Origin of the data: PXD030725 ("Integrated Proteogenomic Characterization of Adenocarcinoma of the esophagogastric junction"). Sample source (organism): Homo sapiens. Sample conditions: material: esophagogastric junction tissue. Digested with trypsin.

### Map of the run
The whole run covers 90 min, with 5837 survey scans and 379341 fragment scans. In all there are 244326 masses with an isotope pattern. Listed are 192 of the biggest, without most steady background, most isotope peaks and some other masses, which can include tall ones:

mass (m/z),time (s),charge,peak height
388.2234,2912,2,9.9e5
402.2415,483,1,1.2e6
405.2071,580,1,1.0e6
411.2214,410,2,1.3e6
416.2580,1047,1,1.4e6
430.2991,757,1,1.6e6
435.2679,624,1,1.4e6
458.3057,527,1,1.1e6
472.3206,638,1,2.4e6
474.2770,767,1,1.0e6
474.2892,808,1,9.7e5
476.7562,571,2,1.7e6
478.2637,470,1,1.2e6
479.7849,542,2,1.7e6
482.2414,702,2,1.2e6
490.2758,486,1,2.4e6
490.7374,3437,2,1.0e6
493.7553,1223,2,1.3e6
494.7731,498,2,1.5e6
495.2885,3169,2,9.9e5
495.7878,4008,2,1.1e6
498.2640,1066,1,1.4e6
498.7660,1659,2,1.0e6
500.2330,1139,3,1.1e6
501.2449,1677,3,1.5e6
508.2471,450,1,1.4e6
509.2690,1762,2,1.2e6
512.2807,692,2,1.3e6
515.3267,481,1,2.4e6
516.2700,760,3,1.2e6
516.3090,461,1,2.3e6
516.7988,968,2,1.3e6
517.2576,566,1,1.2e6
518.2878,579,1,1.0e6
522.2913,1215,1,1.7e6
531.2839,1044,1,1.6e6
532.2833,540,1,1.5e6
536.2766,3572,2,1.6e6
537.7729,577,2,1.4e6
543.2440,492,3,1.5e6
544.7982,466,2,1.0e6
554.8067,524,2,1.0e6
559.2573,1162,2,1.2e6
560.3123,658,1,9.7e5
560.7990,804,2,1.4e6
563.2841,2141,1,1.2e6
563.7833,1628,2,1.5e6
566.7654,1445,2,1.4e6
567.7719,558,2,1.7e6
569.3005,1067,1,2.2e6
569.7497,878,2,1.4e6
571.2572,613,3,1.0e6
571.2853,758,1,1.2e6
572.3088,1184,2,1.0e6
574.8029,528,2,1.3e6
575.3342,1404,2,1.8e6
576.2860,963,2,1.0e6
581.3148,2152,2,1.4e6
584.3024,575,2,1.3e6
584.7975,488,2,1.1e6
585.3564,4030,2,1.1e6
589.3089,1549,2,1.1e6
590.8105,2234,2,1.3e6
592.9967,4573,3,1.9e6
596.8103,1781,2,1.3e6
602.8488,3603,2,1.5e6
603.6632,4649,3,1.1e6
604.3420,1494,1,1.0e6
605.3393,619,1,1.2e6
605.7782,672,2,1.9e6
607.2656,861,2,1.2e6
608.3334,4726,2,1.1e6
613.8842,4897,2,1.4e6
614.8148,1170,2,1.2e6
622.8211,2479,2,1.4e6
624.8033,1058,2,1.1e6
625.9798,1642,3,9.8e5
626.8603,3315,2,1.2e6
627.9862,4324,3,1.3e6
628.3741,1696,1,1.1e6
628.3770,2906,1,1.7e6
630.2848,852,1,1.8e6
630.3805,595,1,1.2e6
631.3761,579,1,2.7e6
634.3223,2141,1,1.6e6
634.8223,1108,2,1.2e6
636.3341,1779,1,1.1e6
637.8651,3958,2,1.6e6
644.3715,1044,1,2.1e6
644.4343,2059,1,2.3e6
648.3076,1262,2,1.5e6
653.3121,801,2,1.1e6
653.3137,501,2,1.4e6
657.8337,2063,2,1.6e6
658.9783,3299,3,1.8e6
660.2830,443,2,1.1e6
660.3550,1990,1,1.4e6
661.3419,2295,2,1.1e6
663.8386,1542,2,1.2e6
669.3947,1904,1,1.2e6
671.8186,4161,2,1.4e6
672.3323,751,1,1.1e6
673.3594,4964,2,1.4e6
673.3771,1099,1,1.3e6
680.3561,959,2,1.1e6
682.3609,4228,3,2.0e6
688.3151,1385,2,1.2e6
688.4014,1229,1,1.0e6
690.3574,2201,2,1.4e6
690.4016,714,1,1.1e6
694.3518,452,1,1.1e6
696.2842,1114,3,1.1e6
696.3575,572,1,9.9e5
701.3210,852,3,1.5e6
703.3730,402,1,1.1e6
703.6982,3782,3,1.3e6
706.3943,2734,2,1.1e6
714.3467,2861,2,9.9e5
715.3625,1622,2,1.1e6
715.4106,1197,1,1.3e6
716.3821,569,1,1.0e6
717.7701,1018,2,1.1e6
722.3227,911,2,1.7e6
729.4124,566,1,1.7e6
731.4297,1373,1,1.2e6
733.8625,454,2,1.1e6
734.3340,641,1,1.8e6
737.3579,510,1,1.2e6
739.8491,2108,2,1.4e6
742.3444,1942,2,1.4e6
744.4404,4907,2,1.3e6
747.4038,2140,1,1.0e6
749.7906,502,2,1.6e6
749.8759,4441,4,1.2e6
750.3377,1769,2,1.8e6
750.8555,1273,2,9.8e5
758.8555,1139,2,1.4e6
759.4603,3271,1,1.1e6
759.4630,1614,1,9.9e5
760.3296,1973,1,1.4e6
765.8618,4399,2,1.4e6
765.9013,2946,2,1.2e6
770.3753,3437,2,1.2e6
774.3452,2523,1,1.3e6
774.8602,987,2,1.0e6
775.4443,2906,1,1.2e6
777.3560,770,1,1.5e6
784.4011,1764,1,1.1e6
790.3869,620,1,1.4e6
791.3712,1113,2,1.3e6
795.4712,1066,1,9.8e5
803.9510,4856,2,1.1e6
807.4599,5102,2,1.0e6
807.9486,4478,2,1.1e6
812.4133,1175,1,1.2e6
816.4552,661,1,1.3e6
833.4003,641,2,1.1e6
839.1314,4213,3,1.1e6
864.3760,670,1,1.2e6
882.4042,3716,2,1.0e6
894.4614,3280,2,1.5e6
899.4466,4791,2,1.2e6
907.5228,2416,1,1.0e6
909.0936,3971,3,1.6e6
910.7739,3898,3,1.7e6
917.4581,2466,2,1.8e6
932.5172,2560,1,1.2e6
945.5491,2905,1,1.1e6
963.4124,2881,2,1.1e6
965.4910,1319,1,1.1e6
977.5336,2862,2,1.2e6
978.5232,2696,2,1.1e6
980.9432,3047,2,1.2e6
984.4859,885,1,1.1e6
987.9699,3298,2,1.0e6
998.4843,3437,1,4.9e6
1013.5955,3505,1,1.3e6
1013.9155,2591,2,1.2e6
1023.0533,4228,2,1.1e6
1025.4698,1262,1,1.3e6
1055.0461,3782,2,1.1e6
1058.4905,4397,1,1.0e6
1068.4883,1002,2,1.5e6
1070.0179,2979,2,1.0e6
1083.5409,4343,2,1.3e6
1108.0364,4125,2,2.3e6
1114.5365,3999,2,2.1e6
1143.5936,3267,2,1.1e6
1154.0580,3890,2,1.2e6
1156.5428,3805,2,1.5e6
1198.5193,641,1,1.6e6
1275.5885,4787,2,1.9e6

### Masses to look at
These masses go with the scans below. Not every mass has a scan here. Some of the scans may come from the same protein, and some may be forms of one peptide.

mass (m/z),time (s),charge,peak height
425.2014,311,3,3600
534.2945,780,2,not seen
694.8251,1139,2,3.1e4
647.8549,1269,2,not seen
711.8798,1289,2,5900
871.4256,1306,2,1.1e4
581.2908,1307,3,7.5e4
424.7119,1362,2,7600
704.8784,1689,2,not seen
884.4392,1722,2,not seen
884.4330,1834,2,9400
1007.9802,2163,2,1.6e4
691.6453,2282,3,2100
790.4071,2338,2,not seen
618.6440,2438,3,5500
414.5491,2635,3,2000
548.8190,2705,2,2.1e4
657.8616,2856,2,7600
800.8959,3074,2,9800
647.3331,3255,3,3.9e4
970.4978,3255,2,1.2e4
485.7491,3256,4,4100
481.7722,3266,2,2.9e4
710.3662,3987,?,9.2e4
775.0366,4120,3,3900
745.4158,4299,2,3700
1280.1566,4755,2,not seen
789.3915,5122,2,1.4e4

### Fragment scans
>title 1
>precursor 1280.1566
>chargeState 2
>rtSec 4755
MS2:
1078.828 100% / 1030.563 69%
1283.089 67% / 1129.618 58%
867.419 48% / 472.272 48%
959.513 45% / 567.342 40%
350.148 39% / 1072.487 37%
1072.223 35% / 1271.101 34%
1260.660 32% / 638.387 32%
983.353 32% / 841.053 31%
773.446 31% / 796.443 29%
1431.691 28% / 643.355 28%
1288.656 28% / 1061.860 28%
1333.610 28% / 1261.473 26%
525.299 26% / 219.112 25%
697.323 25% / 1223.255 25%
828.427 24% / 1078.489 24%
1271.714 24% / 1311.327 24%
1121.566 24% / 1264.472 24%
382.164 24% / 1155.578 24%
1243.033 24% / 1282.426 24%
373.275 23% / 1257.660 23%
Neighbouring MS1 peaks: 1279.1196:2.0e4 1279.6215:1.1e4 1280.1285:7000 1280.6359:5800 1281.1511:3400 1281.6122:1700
Possible identities:
* APGSLVISAYAVC[+57.0215]PDITATVTPDLK, 0.75
* PAGSLVISAYAVC[+57.0215]PDITATVTPDLK, 0.15
The peaks leave doubt about the order of one residue pair.
From: Phosphoribosylformylglycinamidine synthase (PFAS, O15067), if the peptide is right
Fragment assignments (top candidate): 472.272 y4+, 525.299 b6+, 638.387 b7+, 773.446 y7+, 796.443 b9+, 959.513 b10+, 1030.563 b11+, 1129.618 b12+

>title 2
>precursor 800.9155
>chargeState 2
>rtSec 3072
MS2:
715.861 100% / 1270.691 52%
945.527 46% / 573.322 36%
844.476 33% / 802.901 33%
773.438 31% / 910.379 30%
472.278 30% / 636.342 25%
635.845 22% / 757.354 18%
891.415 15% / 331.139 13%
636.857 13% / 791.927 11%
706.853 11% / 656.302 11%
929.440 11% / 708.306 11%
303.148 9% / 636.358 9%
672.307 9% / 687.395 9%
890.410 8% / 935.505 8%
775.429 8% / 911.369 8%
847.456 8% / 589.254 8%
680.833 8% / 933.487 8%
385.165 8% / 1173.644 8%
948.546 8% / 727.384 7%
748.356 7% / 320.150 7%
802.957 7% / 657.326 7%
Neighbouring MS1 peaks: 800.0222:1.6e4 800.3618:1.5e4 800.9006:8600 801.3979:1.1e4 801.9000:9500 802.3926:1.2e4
Possible identities:
* AVC[+57.0215]PDITATVTPDLK, 0.99
From: Phosphoribosylformylglycinamidine synthase (PFAS, O15067)
Fragment assignments: 303.148 a3+, 331.139 b3+, 472.278 y4+, 573.322 y5+, 635.845 y12++, 636.342 y12++ isotope, 656.302 b6+, 706.853 y13-H2O++, 715.861 y13++, 757.354 b7+, 773.438 y7+, 844.476 y8+, 929.440 b9+, 945.527 y9+, 1173.644 y11+, 1270.691 y12+

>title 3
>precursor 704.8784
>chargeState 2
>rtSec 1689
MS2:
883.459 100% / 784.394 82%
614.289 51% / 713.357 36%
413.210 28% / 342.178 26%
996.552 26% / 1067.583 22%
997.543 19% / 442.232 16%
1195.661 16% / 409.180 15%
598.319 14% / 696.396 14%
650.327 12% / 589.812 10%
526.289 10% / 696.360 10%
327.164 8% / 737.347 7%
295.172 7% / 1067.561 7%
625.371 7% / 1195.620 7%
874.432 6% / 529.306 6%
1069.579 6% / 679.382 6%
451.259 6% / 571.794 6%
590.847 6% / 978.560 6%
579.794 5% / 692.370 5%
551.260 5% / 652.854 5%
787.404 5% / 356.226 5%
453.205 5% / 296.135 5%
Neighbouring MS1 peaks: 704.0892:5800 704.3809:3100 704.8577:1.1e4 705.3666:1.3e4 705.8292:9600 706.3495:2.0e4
Possible identities:
* NVQALVAVGDHASK, 0.99
From: Aspartate--tRNA ligase, cytoplasmic (DARS1, P14868)
Fragment assignments: 296.135 int HAS, 342.178 b3+, 409.180 int VGDH, 413.210 b4+, 442.232 y4+, 526.289 b5+, 579.794 b12-NH3++, 589.812 y12-NH3++, 598.319 y12++, 614.289 y6+, 625.371 b6+, 679.382 b7-NH3+, 696.360 prec-NH3++, 696.396 b7+, 713.357 y7+, 784.394 y8+, 883.459 y9+, 996.552 y10+, 1067.583 y11+, 1195.661 y12+

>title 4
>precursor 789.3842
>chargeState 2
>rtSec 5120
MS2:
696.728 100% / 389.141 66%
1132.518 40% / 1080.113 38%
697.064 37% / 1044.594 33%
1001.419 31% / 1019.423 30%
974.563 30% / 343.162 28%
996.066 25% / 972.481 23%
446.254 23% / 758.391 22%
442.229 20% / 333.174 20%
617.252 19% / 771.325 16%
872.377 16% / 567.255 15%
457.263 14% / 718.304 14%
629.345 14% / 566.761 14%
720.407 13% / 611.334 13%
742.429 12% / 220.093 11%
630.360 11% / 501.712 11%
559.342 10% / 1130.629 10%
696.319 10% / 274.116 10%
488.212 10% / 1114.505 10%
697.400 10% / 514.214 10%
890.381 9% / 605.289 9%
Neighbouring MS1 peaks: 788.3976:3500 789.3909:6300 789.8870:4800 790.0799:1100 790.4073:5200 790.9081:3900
Possible identities:
* SWDVETATELLLSN, 0.99
From: Ubiquitin-conjugating enzyme E2 K (UBE2K, P61086)
Fragment assignments: 220.093 y2+, 274.116 b2+, 333.174 y3+, 389.141 b3+, 446.254 y4+, 457.263 int TELL, 488.212 b4+, 559.342 y5+, 617.252 b5+, 718.304 b6+, 771.325 b7-H2O+, 872.377 b8-H2O+, 890.381 b8+, 1001.419 b9-H2O+, 1019.423 b9+, 1114.505 b10-H2O+, 1132.518 b10+

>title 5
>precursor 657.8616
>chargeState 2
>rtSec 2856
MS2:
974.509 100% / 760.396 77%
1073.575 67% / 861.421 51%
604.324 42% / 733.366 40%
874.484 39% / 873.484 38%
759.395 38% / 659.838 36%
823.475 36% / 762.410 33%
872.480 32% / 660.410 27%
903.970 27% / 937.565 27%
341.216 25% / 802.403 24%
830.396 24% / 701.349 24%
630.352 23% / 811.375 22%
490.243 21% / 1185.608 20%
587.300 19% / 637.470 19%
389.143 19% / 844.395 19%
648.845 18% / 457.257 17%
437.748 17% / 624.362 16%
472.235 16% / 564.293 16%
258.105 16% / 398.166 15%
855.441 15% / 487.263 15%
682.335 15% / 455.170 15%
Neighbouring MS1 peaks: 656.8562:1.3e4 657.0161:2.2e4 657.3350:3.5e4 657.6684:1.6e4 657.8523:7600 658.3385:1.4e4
Possible identities:
* LQVLQEGVLC[+57.0215]R, 0.99
From: Rhomboid domain-containing protein 3 (RHBDD3, Q9Y3P4)
Fragment assignments: 341.216 b3+, 587.300 y5-NH3+, 604.324 y5+, 733.366 y6+, 844.395 y7-NH3+, 861.421 y7+, 974.509 y8+, 1073.575 y9+

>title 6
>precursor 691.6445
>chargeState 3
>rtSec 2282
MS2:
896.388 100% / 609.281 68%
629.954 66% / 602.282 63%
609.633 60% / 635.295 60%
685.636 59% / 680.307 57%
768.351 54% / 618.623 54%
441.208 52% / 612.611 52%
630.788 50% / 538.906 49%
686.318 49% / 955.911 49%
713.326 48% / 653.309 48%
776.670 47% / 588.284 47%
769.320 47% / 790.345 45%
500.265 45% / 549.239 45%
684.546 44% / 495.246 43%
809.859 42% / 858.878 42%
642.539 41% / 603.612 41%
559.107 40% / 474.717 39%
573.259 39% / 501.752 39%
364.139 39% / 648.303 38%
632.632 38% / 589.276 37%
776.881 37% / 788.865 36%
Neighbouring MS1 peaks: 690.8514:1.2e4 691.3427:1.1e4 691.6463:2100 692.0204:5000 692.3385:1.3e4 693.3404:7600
Possible identities:
* DAGLHC[+57.0215]LELGHTGEAGPHAM, 0.75
* none of these, 0.25
From: Phosphoribosylformylglycinamidine synthase (PFAS, O15067), if the peptide is right
Fragment assignments: 589.276 y12++, 602.282 b11++, 685.636 prec-H2O+++, 769.320 y8+, 790.345 y15++, 809.859 b16++, 858.878 y16++, 896.388 b8+

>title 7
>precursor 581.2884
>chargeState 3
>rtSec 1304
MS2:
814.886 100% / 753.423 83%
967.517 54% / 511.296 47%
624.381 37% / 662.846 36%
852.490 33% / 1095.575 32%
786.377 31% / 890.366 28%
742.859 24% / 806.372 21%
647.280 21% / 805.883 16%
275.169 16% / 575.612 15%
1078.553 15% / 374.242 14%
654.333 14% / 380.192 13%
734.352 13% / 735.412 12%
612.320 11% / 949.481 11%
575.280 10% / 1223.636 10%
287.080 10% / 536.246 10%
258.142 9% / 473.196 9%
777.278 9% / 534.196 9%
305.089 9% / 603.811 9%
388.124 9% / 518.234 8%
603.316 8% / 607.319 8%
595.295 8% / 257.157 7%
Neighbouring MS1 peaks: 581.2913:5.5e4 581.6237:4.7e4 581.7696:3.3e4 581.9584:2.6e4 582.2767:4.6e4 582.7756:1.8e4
Possible identities:
* IGSC[+57.0215]TQQDVELHVQK, 0.99
From: Aspartate--tRNA ligase, cytoplasmic (DARS1, P14868)
Fragment assignments: 258.142 b3+, 275.169 y2+, 287.080 int GSC[+57.0215]-H2O, 305.089 int GSC[+57.0215], 374.242 y3+, 380.192 int ELH, 473.196 int TQQD, 511.296 y4+, 575.280 prec-H2O+++, 575.612 prec-NH3+++, 603.316 y10-H2O++, 603.811 y10-NH3++, 612.320 y10++, 624.381 y5+, 647.280 b6+, 654.333 y11-NH3++, 662.846 y11++, 734.352 b13++, 735.412 y6-H2O+, 742.859 y12++, 753.423 y6+, 786.377 y13++, 805.883 y14-H2O++, 806.372 y14-NH3++, 814.886 y14++, 852.490 y7+, 890.366 b8+, 967.517 y8+, 1078.553 y9-NH3+, 1095.575 y9+, 1223.636 y10+

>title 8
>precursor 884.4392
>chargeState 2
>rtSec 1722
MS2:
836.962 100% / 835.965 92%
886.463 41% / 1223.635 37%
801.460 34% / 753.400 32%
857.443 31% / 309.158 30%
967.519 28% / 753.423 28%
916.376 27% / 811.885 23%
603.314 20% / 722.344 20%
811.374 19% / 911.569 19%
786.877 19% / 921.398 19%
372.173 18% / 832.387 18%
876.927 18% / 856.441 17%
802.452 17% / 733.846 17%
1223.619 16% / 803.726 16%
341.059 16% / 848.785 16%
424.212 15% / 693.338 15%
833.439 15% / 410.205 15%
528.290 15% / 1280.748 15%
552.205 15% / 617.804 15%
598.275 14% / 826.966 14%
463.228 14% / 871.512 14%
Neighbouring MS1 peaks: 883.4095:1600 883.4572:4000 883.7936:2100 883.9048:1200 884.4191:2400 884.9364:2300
Possible identities:
* [+26.0157]-IGSC[+57.0215]TQQDVELHVQK, 0.35
* none of these, 0.65
From: Aspartate--tRNA ligase, cytoplasmic (DARS1, P14868), if the peptide is right
Fragment assignments: 603.314 y10-H2O++, 733.846 y12-H2O++, 753.423 y6+, 811.374 b14++, 916.376 b8+, 967.519 y8+, 1223.635 y10+

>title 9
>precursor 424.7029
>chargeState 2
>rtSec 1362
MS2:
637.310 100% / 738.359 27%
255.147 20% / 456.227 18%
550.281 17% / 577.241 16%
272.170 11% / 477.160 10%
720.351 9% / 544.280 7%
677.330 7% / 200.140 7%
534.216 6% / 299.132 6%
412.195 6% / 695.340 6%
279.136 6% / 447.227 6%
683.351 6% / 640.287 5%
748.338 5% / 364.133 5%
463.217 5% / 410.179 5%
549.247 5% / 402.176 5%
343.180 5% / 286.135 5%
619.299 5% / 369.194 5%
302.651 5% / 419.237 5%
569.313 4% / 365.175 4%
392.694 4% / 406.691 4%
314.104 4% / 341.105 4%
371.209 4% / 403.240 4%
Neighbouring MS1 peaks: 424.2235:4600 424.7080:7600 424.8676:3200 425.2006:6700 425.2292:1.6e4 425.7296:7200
Possible identities:
* QT[-18.0106]SMFPR, 0.70
* none of these, 0.30
From: Aspartate--tRNA ligase, cytoplasmic (DARS1, P14868), if the peptide is right
Fragment assignments: 255.147 y2-NH3+, 272.170 y2+, 299.132 b3+, 419.237 y3+, 549.247 a5+, 550.281 y4+, 577.241 b5+, 619.299 y5-H2O+, 637.310 y5+, 720.351 y6+

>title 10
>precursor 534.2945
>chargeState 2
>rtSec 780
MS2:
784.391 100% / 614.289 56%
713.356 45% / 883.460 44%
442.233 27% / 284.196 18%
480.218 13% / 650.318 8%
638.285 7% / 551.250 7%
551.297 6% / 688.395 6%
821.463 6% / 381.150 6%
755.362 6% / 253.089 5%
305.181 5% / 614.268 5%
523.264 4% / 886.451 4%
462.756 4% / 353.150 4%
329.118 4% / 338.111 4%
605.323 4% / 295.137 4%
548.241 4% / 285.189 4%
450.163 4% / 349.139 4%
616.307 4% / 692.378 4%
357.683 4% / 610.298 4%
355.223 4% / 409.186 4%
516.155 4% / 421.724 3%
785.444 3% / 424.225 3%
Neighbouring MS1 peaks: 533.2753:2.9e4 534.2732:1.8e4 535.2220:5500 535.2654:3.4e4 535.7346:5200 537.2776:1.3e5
Against scan 3, this peptide measures about 341.17 Da lighter. Shared peaks include scan 3's y6+, y7+, y8+ and y9+. Moved by the same mass: that scan's b6+ to 284.196 (b3+ here).
Possible identities:
* ALVAVGDHASK, 0.99
From: Aspartate--tRNA ligase, cytoplasmic (DARS1, P14868)
Fragment assignments: 284.196 b3+, 305.181 y3+, 381.150 int GDHA, 424.225 y4-H2O+, 614.289 y6+, 713.356 y7+, 784.391 y8+, 883.460 y9+

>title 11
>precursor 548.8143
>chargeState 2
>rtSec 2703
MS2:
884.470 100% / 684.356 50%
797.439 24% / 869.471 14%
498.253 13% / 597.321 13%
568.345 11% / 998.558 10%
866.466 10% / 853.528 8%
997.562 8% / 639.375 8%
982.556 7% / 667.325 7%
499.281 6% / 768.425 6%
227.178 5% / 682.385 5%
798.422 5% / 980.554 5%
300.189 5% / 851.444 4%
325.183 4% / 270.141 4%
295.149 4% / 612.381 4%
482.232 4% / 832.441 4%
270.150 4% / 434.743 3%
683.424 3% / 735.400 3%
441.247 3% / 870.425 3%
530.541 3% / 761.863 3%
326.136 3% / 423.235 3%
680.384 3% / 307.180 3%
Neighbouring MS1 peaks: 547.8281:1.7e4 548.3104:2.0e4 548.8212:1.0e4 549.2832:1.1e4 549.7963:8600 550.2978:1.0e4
Possible identities:
* VLSLSVWHR, 0.99
From: Synaptotagmin-like protein 1 (SYTL1, Q8IYJ3)
Fragment assignments: 295.149 y2-NH3+, 300.189 b3+, 498.253 y3+, 499.281 y8++, 597.321 y4+, 667.325 y5-NH3+, 684.356 y5+, 797.439 y6+, 866.466 y7-H2O+, 884.470 y7+, 997.562 y8+

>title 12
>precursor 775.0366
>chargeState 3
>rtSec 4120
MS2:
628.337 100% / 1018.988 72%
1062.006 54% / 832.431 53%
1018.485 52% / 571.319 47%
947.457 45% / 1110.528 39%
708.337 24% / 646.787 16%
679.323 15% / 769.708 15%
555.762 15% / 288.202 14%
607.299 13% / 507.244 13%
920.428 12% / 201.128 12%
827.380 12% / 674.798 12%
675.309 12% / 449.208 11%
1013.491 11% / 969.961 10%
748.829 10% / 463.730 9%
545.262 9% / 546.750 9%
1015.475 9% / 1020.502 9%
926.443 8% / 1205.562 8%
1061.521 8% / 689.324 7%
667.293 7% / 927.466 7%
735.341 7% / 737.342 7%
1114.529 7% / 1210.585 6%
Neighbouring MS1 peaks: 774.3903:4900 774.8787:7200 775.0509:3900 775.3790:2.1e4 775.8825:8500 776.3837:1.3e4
Possible identities:
* SLSPVFNHTMVYDGFGPADLR, 0.99
From: Synaptotagmin-like protein 1 (SYTL1, Q8IYJ3)
Fragment assignments: 288.202 y2+, 546.750 y10-H2O++, 555.762 y10++, 571.319 y5+, 607.299 b11++, 628.337 y6+, 679.323 y18+++, 708.337 y19+++, 737.342 b13-H2O++, 832.431 y8+, 920.428 y16++, 947.457 y9+, 969.961 y17++, 1018.485 y18++, 1018.988 y18++ isotope, 1062.006 y19++, 1110.528 y10+, 1114.529 b10+

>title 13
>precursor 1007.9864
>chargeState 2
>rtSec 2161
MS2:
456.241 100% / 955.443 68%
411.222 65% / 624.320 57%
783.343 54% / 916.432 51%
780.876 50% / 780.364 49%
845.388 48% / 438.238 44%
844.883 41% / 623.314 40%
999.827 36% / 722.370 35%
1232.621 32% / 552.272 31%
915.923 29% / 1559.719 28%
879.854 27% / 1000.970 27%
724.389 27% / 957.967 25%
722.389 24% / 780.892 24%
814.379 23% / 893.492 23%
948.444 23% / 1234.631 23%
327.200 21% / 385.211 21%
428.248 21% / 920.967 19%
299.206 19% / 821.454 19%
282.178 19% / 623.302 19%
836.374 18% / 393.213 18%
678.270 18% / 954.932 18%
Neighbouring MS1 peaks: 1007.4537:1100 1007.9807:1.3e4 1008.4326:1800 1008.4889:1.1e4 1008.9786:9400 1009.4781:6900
Possible identities:
* LAAAEPDDPQDAVVANQYK, 0.99
From: Ubiquitin-conjugating enzyme E2 K (UBE2K, P61086)
Fragment assignments: 299.206 a4+, 327.200 b4+, 428.248 a5+, 438.238 y3+, 456.241 b5+, 552.272 y4+, 623.314 y5+, 722.389 y6+, 780.364 y14++, 783.343 b8+, 821.454 y7+, 836.374 y15-NH3++, 844.883 y15++, 845.388 y15++ isotope, 915.923 y17++, 916.432 y17++ isotope, 1232.621 y11+, 1559.719 y14+

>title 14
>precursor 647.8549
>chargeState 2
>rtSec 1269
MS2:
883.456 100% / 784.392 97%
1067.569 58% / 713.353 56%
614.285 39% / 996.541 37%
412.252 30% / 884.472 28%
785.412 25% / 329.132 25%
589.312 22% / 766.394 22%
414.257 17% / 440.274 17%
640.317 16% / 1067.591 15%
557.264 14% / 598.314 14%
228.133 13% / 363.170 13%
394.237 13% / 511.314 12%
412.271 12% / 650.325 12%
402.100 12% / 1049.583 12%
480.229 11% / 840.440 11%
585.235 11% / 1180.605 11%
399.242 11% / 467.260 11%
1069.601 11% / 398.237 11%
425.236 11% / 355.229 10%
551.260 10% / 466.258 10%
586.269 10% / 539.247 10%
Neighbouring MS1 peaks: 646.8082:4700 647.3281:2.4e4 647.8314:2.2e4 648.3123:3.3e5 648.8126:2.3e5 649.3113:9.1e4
Against scan 3, this peptide measures about 114.05 Da lighter. Shared peaks include that scan's y6+, y7+, y8+, y9+, y10+, y11+ and y12++. Shifted by that mass: scan 3's b3+ to 228.133 (b2+ here), b5+ to 412.252 (b4+ here), b6+ to 511.314 (b5+ here).
Possible identities:
* VQALVAVGDHASK, 0.99
From: Aspartate--tRNA ligase, cytoplasmic (DARS1, P14868)
Fragment assignments: 228.133 b2+, 355.229 int ALVA, 394.237 b4-H2O+, 412.252 b4+, 511.314 b5+, 539.247 y5-H2O+, 557.264 y5+, 589.312 y12-H2O++, 598.314 y12++, 614.285 y6+, 713.353 y7+, 784.392 y8+, 883.456 y9+, 996.541 y10+, 1067.569 y11+

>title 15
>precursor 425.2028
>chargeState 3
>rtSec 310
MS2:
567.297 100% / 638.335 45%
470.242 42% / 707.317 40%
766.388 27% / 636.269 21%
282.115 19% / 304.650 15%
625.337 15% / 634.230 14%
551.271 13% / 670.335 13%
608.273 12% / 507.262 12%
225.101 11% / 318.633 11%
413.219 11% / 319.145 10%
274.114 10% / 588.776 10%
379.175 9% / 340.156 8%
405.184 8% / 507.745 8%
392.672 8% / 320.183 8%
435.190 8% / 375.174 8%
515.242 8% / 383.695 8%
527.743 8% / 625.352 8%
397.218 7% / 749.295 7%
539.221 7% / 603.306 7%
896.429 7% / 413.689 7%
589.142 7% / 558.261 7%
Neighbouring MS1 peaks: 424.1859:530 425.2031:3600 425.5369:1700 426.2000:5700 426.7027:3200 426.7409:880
Possible identities:
* PSGHEGAAPGHTR, 0.99
From: Phosphoribosylformylglycinamidine synthase (PFAS, O15067)
Fragment assignments: 274.114 b6-H2O++, 282.115 int SGH, 318.633 b7++, 379.175 b4+, 383.695 y8++, 413.219 y3+, 470.242 y4+, 507.745 y10-H2O++, 567.297 y5+, 588.776 y12++, 608.273 a7+, 636.269 b7+, 638.335 y6+, 707.317 b8+, 766.388 y8+

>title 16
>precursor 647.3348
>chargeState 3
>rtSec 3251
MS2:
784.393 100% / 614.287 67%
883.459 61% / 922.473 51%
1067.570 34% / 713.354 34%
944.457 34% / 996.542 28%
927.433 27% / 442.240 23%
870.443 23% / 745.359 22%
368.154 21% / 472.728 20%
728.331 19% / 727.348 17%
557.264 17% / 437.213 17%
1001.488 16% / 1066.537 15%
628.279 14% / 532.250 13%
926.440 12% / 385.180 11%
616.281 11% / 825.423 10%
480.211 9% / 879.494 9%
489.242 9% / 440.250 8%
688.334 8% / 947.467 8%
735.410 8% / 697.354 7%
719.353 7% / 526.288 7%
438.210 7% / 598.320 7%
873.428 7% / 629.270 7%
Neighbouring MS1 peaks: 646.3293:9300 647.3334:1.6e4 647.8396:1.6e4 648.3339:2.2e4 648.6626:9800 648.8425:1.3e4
Against scan 3, this peptide measures about 531.24 Da heavier. The peaks in common include that scan's y4+, y6+, y7+, y8+, y9+, y10+, y11+ and y12++. Shifted by that mass: scan 3's b3+ to 873.428 (b7+ here), b4+ to 944.457 (b8+ here).
Possible identities:
* QQQFNVQALVAVGDHASK, 0.99
From: Aspartate--tRNA ligase, cytoplasmic (DARS1, P14868)
Fragment assignments: 368.154 b3-NH3+, 385.180 b3+, 442.240 y4+, 489.242 int QFNV, 532.250 b4+, 557.264 y5+, 598.320 y12++, 614.287 y6+, 628.279 b5-H2O+, 629.270 b5-NH3+, 713.354 y7+, 727.348 b6-H2O+, 728.331 b6-NH3+, 745.359 b6+, 784.393 y8+, 873.428 b7+, 883.459 y9+, 926.440 b8-H2O+, 927.433 b8-NH3+, 944.457 b8+, 996.542 y10+, 1067.570 y11+

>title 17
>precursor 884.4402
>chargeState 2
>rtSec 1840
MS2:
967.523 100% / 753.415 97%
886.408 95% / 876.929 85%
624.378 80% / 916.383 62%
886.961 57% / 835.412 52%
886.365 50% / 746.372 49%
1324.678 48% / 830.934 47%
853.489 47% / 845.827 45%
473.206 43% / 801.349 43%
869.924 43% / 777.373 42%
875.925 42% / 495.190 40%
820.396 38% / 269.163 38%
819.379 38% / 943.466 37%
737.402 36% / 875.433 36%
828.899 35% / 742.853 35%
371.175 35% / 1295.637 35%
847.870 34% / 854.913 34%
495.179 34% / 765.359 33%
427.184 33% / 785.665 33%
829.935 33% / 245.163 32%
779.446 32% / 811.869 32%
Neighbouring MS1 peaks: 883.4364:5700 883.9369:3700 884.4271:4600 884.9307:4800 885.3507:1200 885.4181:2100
Possible identities:
* [+26.0157]-IGSC[+57.0215]TQQDVELHVQK, 0.35
* none of these, 0.65
From: Aspartate--tRNA ligase, cytoplasmic (DARS1, P14868), if the peptide is right
Fragment assignments: 624.378 y5+, 742.853 y12++, 753.415 y6+, 777.373 y13-H2O++, 801.349 b7+, 875.433 prec-H2O++, 875.925 prec-NH3++, 916.383 b8+, 967.523 y8+, 1324.678 y11+

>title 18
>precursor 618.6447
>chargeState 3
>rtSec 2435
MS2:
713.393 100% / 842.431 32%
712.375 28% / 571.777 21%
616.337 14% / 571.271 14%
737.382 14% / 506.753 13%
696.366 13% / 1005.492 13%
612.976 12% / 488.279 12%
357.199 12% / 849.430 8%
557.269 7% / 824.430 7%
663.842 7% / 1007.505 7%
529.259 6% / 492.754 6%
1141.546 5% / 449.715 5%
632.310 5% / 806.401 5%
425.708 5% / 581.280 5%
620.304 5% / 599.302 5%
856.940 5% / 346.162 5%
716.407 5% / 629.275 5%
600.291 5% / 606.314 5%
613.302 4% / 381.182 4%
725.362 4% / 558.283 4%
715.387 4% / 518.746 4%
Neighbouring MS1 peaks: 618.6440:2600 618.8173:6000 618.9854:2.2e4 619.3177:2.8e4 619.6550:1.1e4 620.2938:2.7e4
Possible identities:
* GSVHFALHYEPGAAELR, 0.99
From: Synaptotagmin-like protein 1 (SYTL1, Q8IYJ3)
Fragment assignments: 357.199 y7++, 381.182 b4+, 488.279 y4+, 506.753 b9++, 571.271 b10++, 571.777 y10++, 581.280 b6-H2O+, 612.976 prec-NH3+++, 616.337 y6+, 663.842 y12++, 696.366 y7-NH3+, 712.375 b7+, 713.393 y7+, 737.382 y13++, 824.430 y8-H2O+, 842.431 y8+, 849.430 b8+, 1005.492 y9+, 1141.546 b10+

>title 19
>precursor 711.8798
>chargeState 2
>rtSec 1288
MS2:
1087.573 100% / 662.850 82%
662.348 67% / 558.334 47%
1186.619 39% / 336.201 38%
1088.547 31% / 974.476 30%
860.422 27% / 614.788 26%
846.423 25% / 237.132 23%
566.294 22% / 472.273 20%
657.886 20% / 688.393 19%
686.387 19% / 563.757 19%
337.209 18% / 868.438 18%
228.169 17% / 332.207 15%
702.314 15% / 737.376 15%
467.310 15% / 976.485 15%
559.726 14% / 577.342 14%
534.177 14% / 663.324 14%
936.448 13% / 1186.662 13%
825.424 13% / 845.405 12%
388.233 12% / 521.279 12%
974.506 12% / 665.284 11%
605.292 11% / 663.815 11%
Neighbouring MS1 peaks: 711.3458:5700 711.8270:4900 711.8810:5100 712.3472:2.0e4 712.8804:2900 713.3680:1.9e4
Possible identities:
* VHVIQC[+57.0215]QGLAAAR, 0.99
From: Synaptotagmin-like protein 1 (SYTL1, Q8IYJ3)
Fragment assignments: 237.132 b2+, 336.201 b3+, 388.233 y4+, 558.334 y6+, 577.342 b5+, 662.348 y12++, 662.850 y12++ isotope, 686.387 y7+, 737.376 b6+, 846.423 y8+, 974.476 y9+, 1087.573 y10+, 1088.547 b10-H2O+, 1186.619 y11+

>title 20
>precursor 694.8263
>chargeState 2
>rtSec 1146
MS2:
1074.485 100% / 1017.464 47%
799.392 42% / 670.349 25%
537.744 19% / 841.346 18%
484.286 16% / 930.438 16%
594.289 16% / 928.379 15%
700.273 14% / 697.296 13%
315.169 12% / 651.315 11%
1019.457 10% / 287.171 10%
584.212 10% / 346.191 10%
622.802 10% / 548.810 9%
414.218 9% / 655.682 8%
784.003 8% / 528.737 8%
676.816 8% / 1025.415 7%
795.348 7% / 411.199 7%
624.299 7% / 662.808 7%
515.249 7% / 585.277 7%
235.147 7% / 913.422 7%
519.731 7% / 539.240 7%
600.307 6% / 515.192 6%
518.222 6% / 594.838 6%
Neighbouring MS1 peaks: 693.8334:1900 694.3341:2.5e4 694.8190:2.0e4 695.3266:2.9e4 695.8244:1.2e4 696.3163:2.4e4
Possible identities:
* SGGIGSMEADHISK, 0.99
From: Phosphoribosylformylglycinamidine synthase (PFAS, O15067)
Fragment assignments: 287.171 a4+, 315.169 b4+, 484.286 y4+, 528.737 y10-H2O++, 537.744 y10++, 594.289 y11++, 622.802 y12++, 651.315 y13++, 670.349 y6+, 799.392 y7+, 930.438 y8+, 1017.464 y9+, 1074.485 y10+

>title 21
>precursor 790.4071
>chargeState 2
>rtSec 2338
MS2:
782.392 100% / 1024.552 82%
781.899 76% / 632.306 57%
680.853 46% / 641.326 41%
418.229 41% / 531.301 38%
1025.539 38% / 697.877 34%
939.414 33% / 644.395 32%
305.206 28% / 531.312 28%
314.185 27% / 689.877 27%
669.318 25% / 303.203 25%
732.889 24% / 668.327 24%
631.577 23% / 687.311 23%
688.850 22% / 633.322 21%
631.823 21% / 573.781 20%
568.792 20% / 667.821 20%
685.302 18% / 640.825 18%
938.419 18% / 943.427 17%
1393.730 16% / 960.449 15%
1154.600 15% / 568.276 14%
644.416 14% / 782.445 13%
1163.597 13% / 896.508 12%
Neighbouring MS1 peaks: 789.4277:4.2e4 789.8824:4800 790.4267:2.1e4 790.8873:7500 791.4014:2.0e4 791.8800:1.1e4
Possible identities:
* N[+0.9840]ALQQENHIIDGVK, 0.60
* NALQQENHIIDGVK with an M+1 precursor, 0.20
* NALQ[+0.9840]QENHIIDGVK, 0.05
* NALQQEN[+0.9840]HIIDGVK, 0.05
From: SRA stem-loop-interacting RNA-binding protein, mitochondrial (SLIRP, Q9GZT3)
Fragment assignments (top candidate): 303.203 y3+, 418.229 y4+, 531.312 y5+, 631.823 y11-H2O++, 640.825 y11++, 644.395 y6+, 667.821 b12++, 668.327 b12++ isotope, 685.302 b6+, 688.850 y12-NH3++, 732.889 y13++, 781.899 prec-NH3++, 1024.552 y9+, 1393.730 y12+

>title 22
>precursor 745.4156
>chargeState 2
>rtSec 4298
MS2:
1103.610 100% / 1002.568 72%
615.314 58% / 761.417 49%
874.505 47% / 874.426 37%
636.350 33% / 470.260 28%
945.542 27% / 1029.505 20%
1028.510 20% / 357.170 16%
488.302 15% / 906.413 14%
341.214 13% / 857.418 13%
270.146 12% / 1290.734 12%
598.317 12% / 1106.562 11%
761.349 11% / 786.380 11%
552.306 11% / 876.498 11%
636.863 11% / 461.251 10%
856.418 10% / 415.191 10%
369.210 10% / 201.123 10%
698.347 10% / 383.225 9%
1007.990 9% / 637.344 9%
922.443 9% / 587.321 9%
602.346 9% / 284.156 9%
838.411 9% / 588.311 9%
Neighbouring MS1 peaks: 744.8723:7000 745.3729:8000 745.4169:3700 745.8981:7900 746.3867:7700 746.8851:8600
Possible identities:
* ISSVTGAIC[+57.0215]LDILK, 0.99
From: Ubiquitin-conjugating enzyme E2 K (UBE2K, P61086)
Fragment assignments: 201.123 b2+, 270.146 b3-H2O+, 369.210 b4-H2O+, 470.260 b5-H2O+, 488.302 y4+, 552.306 y10++, 598.317 b7-H2O+, 636.350 y12-H2O++, 761.417 y6+, 874.505 y7+, 945.542 y8+, 1002.568 y9+, 1103.610 y10+

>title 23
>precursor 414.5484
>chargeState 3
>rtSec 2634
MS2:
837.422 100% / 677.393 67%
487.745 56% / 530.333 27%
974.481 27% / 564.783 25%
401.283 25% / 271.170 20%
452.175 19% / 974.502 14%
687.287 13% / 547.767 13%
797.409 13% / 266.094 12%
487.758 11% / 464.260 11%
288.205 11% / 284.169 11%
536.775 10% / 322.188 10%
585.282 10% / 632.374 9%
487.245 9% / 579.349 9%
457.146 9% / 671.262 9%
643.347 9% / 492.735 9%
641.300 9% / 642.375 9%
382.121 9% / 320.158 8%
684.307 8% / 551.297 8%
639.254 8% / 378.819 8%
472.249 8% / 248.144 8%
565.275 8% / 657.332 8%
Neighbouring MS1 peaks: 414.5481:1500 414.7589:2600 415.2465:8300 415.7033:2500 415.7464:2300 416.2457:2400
Possible identities:
* IGPHC[+57.0215]FELLR, 0.99
From: Ribosomal protein S6 kinase beta-2 (RPS6KB2, Q9UBS0)
Fragment assignments: 271.170 y2-NH3+, 288.205 y2+, 401.283 y3+, 487.745 y7++, 530.333 y4+, 564.783 y9++, 677.393 y5+, 837.422 y6+, 974.481 y7+

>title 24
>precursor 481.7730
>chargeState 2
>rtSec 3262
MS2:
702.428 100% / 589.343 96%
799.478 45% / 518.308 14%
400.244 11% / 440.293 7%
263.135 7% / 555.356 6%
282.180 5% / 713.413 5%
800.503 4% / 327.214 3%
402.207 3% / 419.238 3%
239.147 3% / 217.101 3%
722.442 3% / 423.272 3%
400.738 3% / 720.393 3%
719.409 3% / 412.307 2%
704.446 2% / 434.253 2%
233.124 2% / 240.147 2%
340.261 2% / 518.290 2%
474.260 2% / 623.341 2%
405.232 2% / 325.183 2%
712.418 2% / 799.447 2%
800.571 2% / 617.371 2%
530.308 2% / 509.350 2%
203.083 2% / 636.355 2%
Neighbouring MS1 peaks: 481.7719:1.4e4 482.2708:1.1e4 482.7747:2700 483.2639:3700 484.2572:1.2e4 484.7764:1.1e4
Possible identities:
* YPLAVRPF, 0.99
From: Aspartate--tRNA ligase, cytoplasmic (DARS1, P14868)
Fragment assignments: 233.124 a2+, 263.135 y2+, 282.180 int PLA, 327.214 int AVR, 400.244 y7++, 402.207 y3-NH3+, 419.238 y3+, 440.293 int LAVR, 518.308 y4+, 589.343 y5+, 702.428 y6+, 799.478 y7+

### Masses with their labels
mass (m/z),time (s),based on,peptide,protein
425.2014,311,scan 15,PSGHEGAAPGHTR,PFAS
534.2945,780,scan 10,ALVAVGDHASK,DARS1
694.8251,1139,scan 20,SGGIGSMEADHISK,PFAS
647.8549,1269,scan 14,VQALVAVGDHASK,DARS1
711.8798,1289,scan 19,VHVIQC[+57.0215]QGLAAAR,SYTL1
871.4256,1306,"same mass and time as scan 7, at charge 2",IGSC[+57.0215]TQQDVELHVQK,DARS1
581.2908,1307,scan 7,IGSC[+57.0215]TQQDVELHVQK,DARS1
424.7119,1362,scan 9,QT[-18.0106]SMFPR (uncertain),"DARS1, if the peptide is right"
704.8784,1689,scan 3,NVQALVAVGDHASK,DARS1
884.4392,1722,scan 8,[+26.0157]-IGSC[+57.0215]TQQDVELHVQK (only a guess),"DARS1, if the peptide is right"
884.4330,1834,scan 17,[+26.0157]-IGSC[+57.0215]TQQDVELHVQK (only a guess),"DARS1, if the peptide is right"
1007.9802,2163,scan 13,LAAAEPDDPQDAVVANQYK,UBE2K
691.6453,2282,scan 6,DAGLHC[+57.0215]LELGHTGEAGPHAM (uncertain),"PFAS, if the peptide is right"
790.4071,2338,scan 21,N[+0.9840]ALQQENHIIDGVK (modification uncertain),SLIRP
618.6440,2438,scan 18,GSVHFALHYEPGAAELR,SYTL1
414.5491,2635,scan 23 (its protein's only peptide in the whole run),IGPHC[+57.0215]FELLR,RPS6KB2 (rests on one peptide)
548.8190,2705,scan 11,VLSLSVWHR,SYTL1
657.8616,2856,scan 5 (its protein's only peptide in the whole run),LQVLQEGVLC[+57.0215]R,RHBDD3 (rests on one peptide)
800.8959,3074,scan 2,AVC[+57.0215]PDITATVTPDLK,PFAS
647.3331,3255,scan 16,QQQFNVQALVAVGDHASK,DARS1
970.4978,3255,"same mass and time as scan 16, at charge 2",QQQFNVQALVAVGDHASK,DARS1
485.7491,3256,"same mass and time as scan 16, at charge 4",QQQFNVQALVAVGDHASK,DARS1
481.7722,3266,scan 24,YPLAVRPF,DARS1
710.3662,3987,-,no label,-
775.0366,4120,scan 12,SLSPVFNHTMVYDGFGPADLR,SYTL1
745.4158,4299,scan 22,ISSVTGAIC[+57.0215]LDILK,UBE2K
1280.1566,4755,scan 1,APGSLVISAYAVC[+57.0215]PDITATVTPDLK (uncertain),"PFAS, if the peptide is right"
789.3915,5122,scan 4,SWDVETATELLLSN,UBE2K

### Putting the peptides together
- Scans 2, 15 and 20: 3 peptides of Phosphoribosylformylglycinamidine synthase (PFAS, O15067). These scans cover residues 11-23, 427-440 and 829-843 of its 1338 residues. Scans 1 and 6 may belong here too.
- Scans 3, 7, 10, 14, 16 and 24: 6 peptides of Aspartate--tRNA ligase, cytoplasmic (DARS1, P14868). These scans cover residues 82-99, 127-141 and 394-401 of its 501 residues. Scans 8, 9 and 17 may belong here too.
- Scans 4, 13 and 22: 3 peptides of Ubiquitin-conjugating enzyme E2 K (UBE2K, P61086). These scans cover residues 84-97, 117-135 and 187-200 of its 200 residues.
- Scans 11, 12, 18 and 19: 4 peptides of Synaptotagmin-like protein 1 (SYTL1, Q8IYJ3). These scans cover residues 268-297, 347-355 and 468-488 of its 562 residues.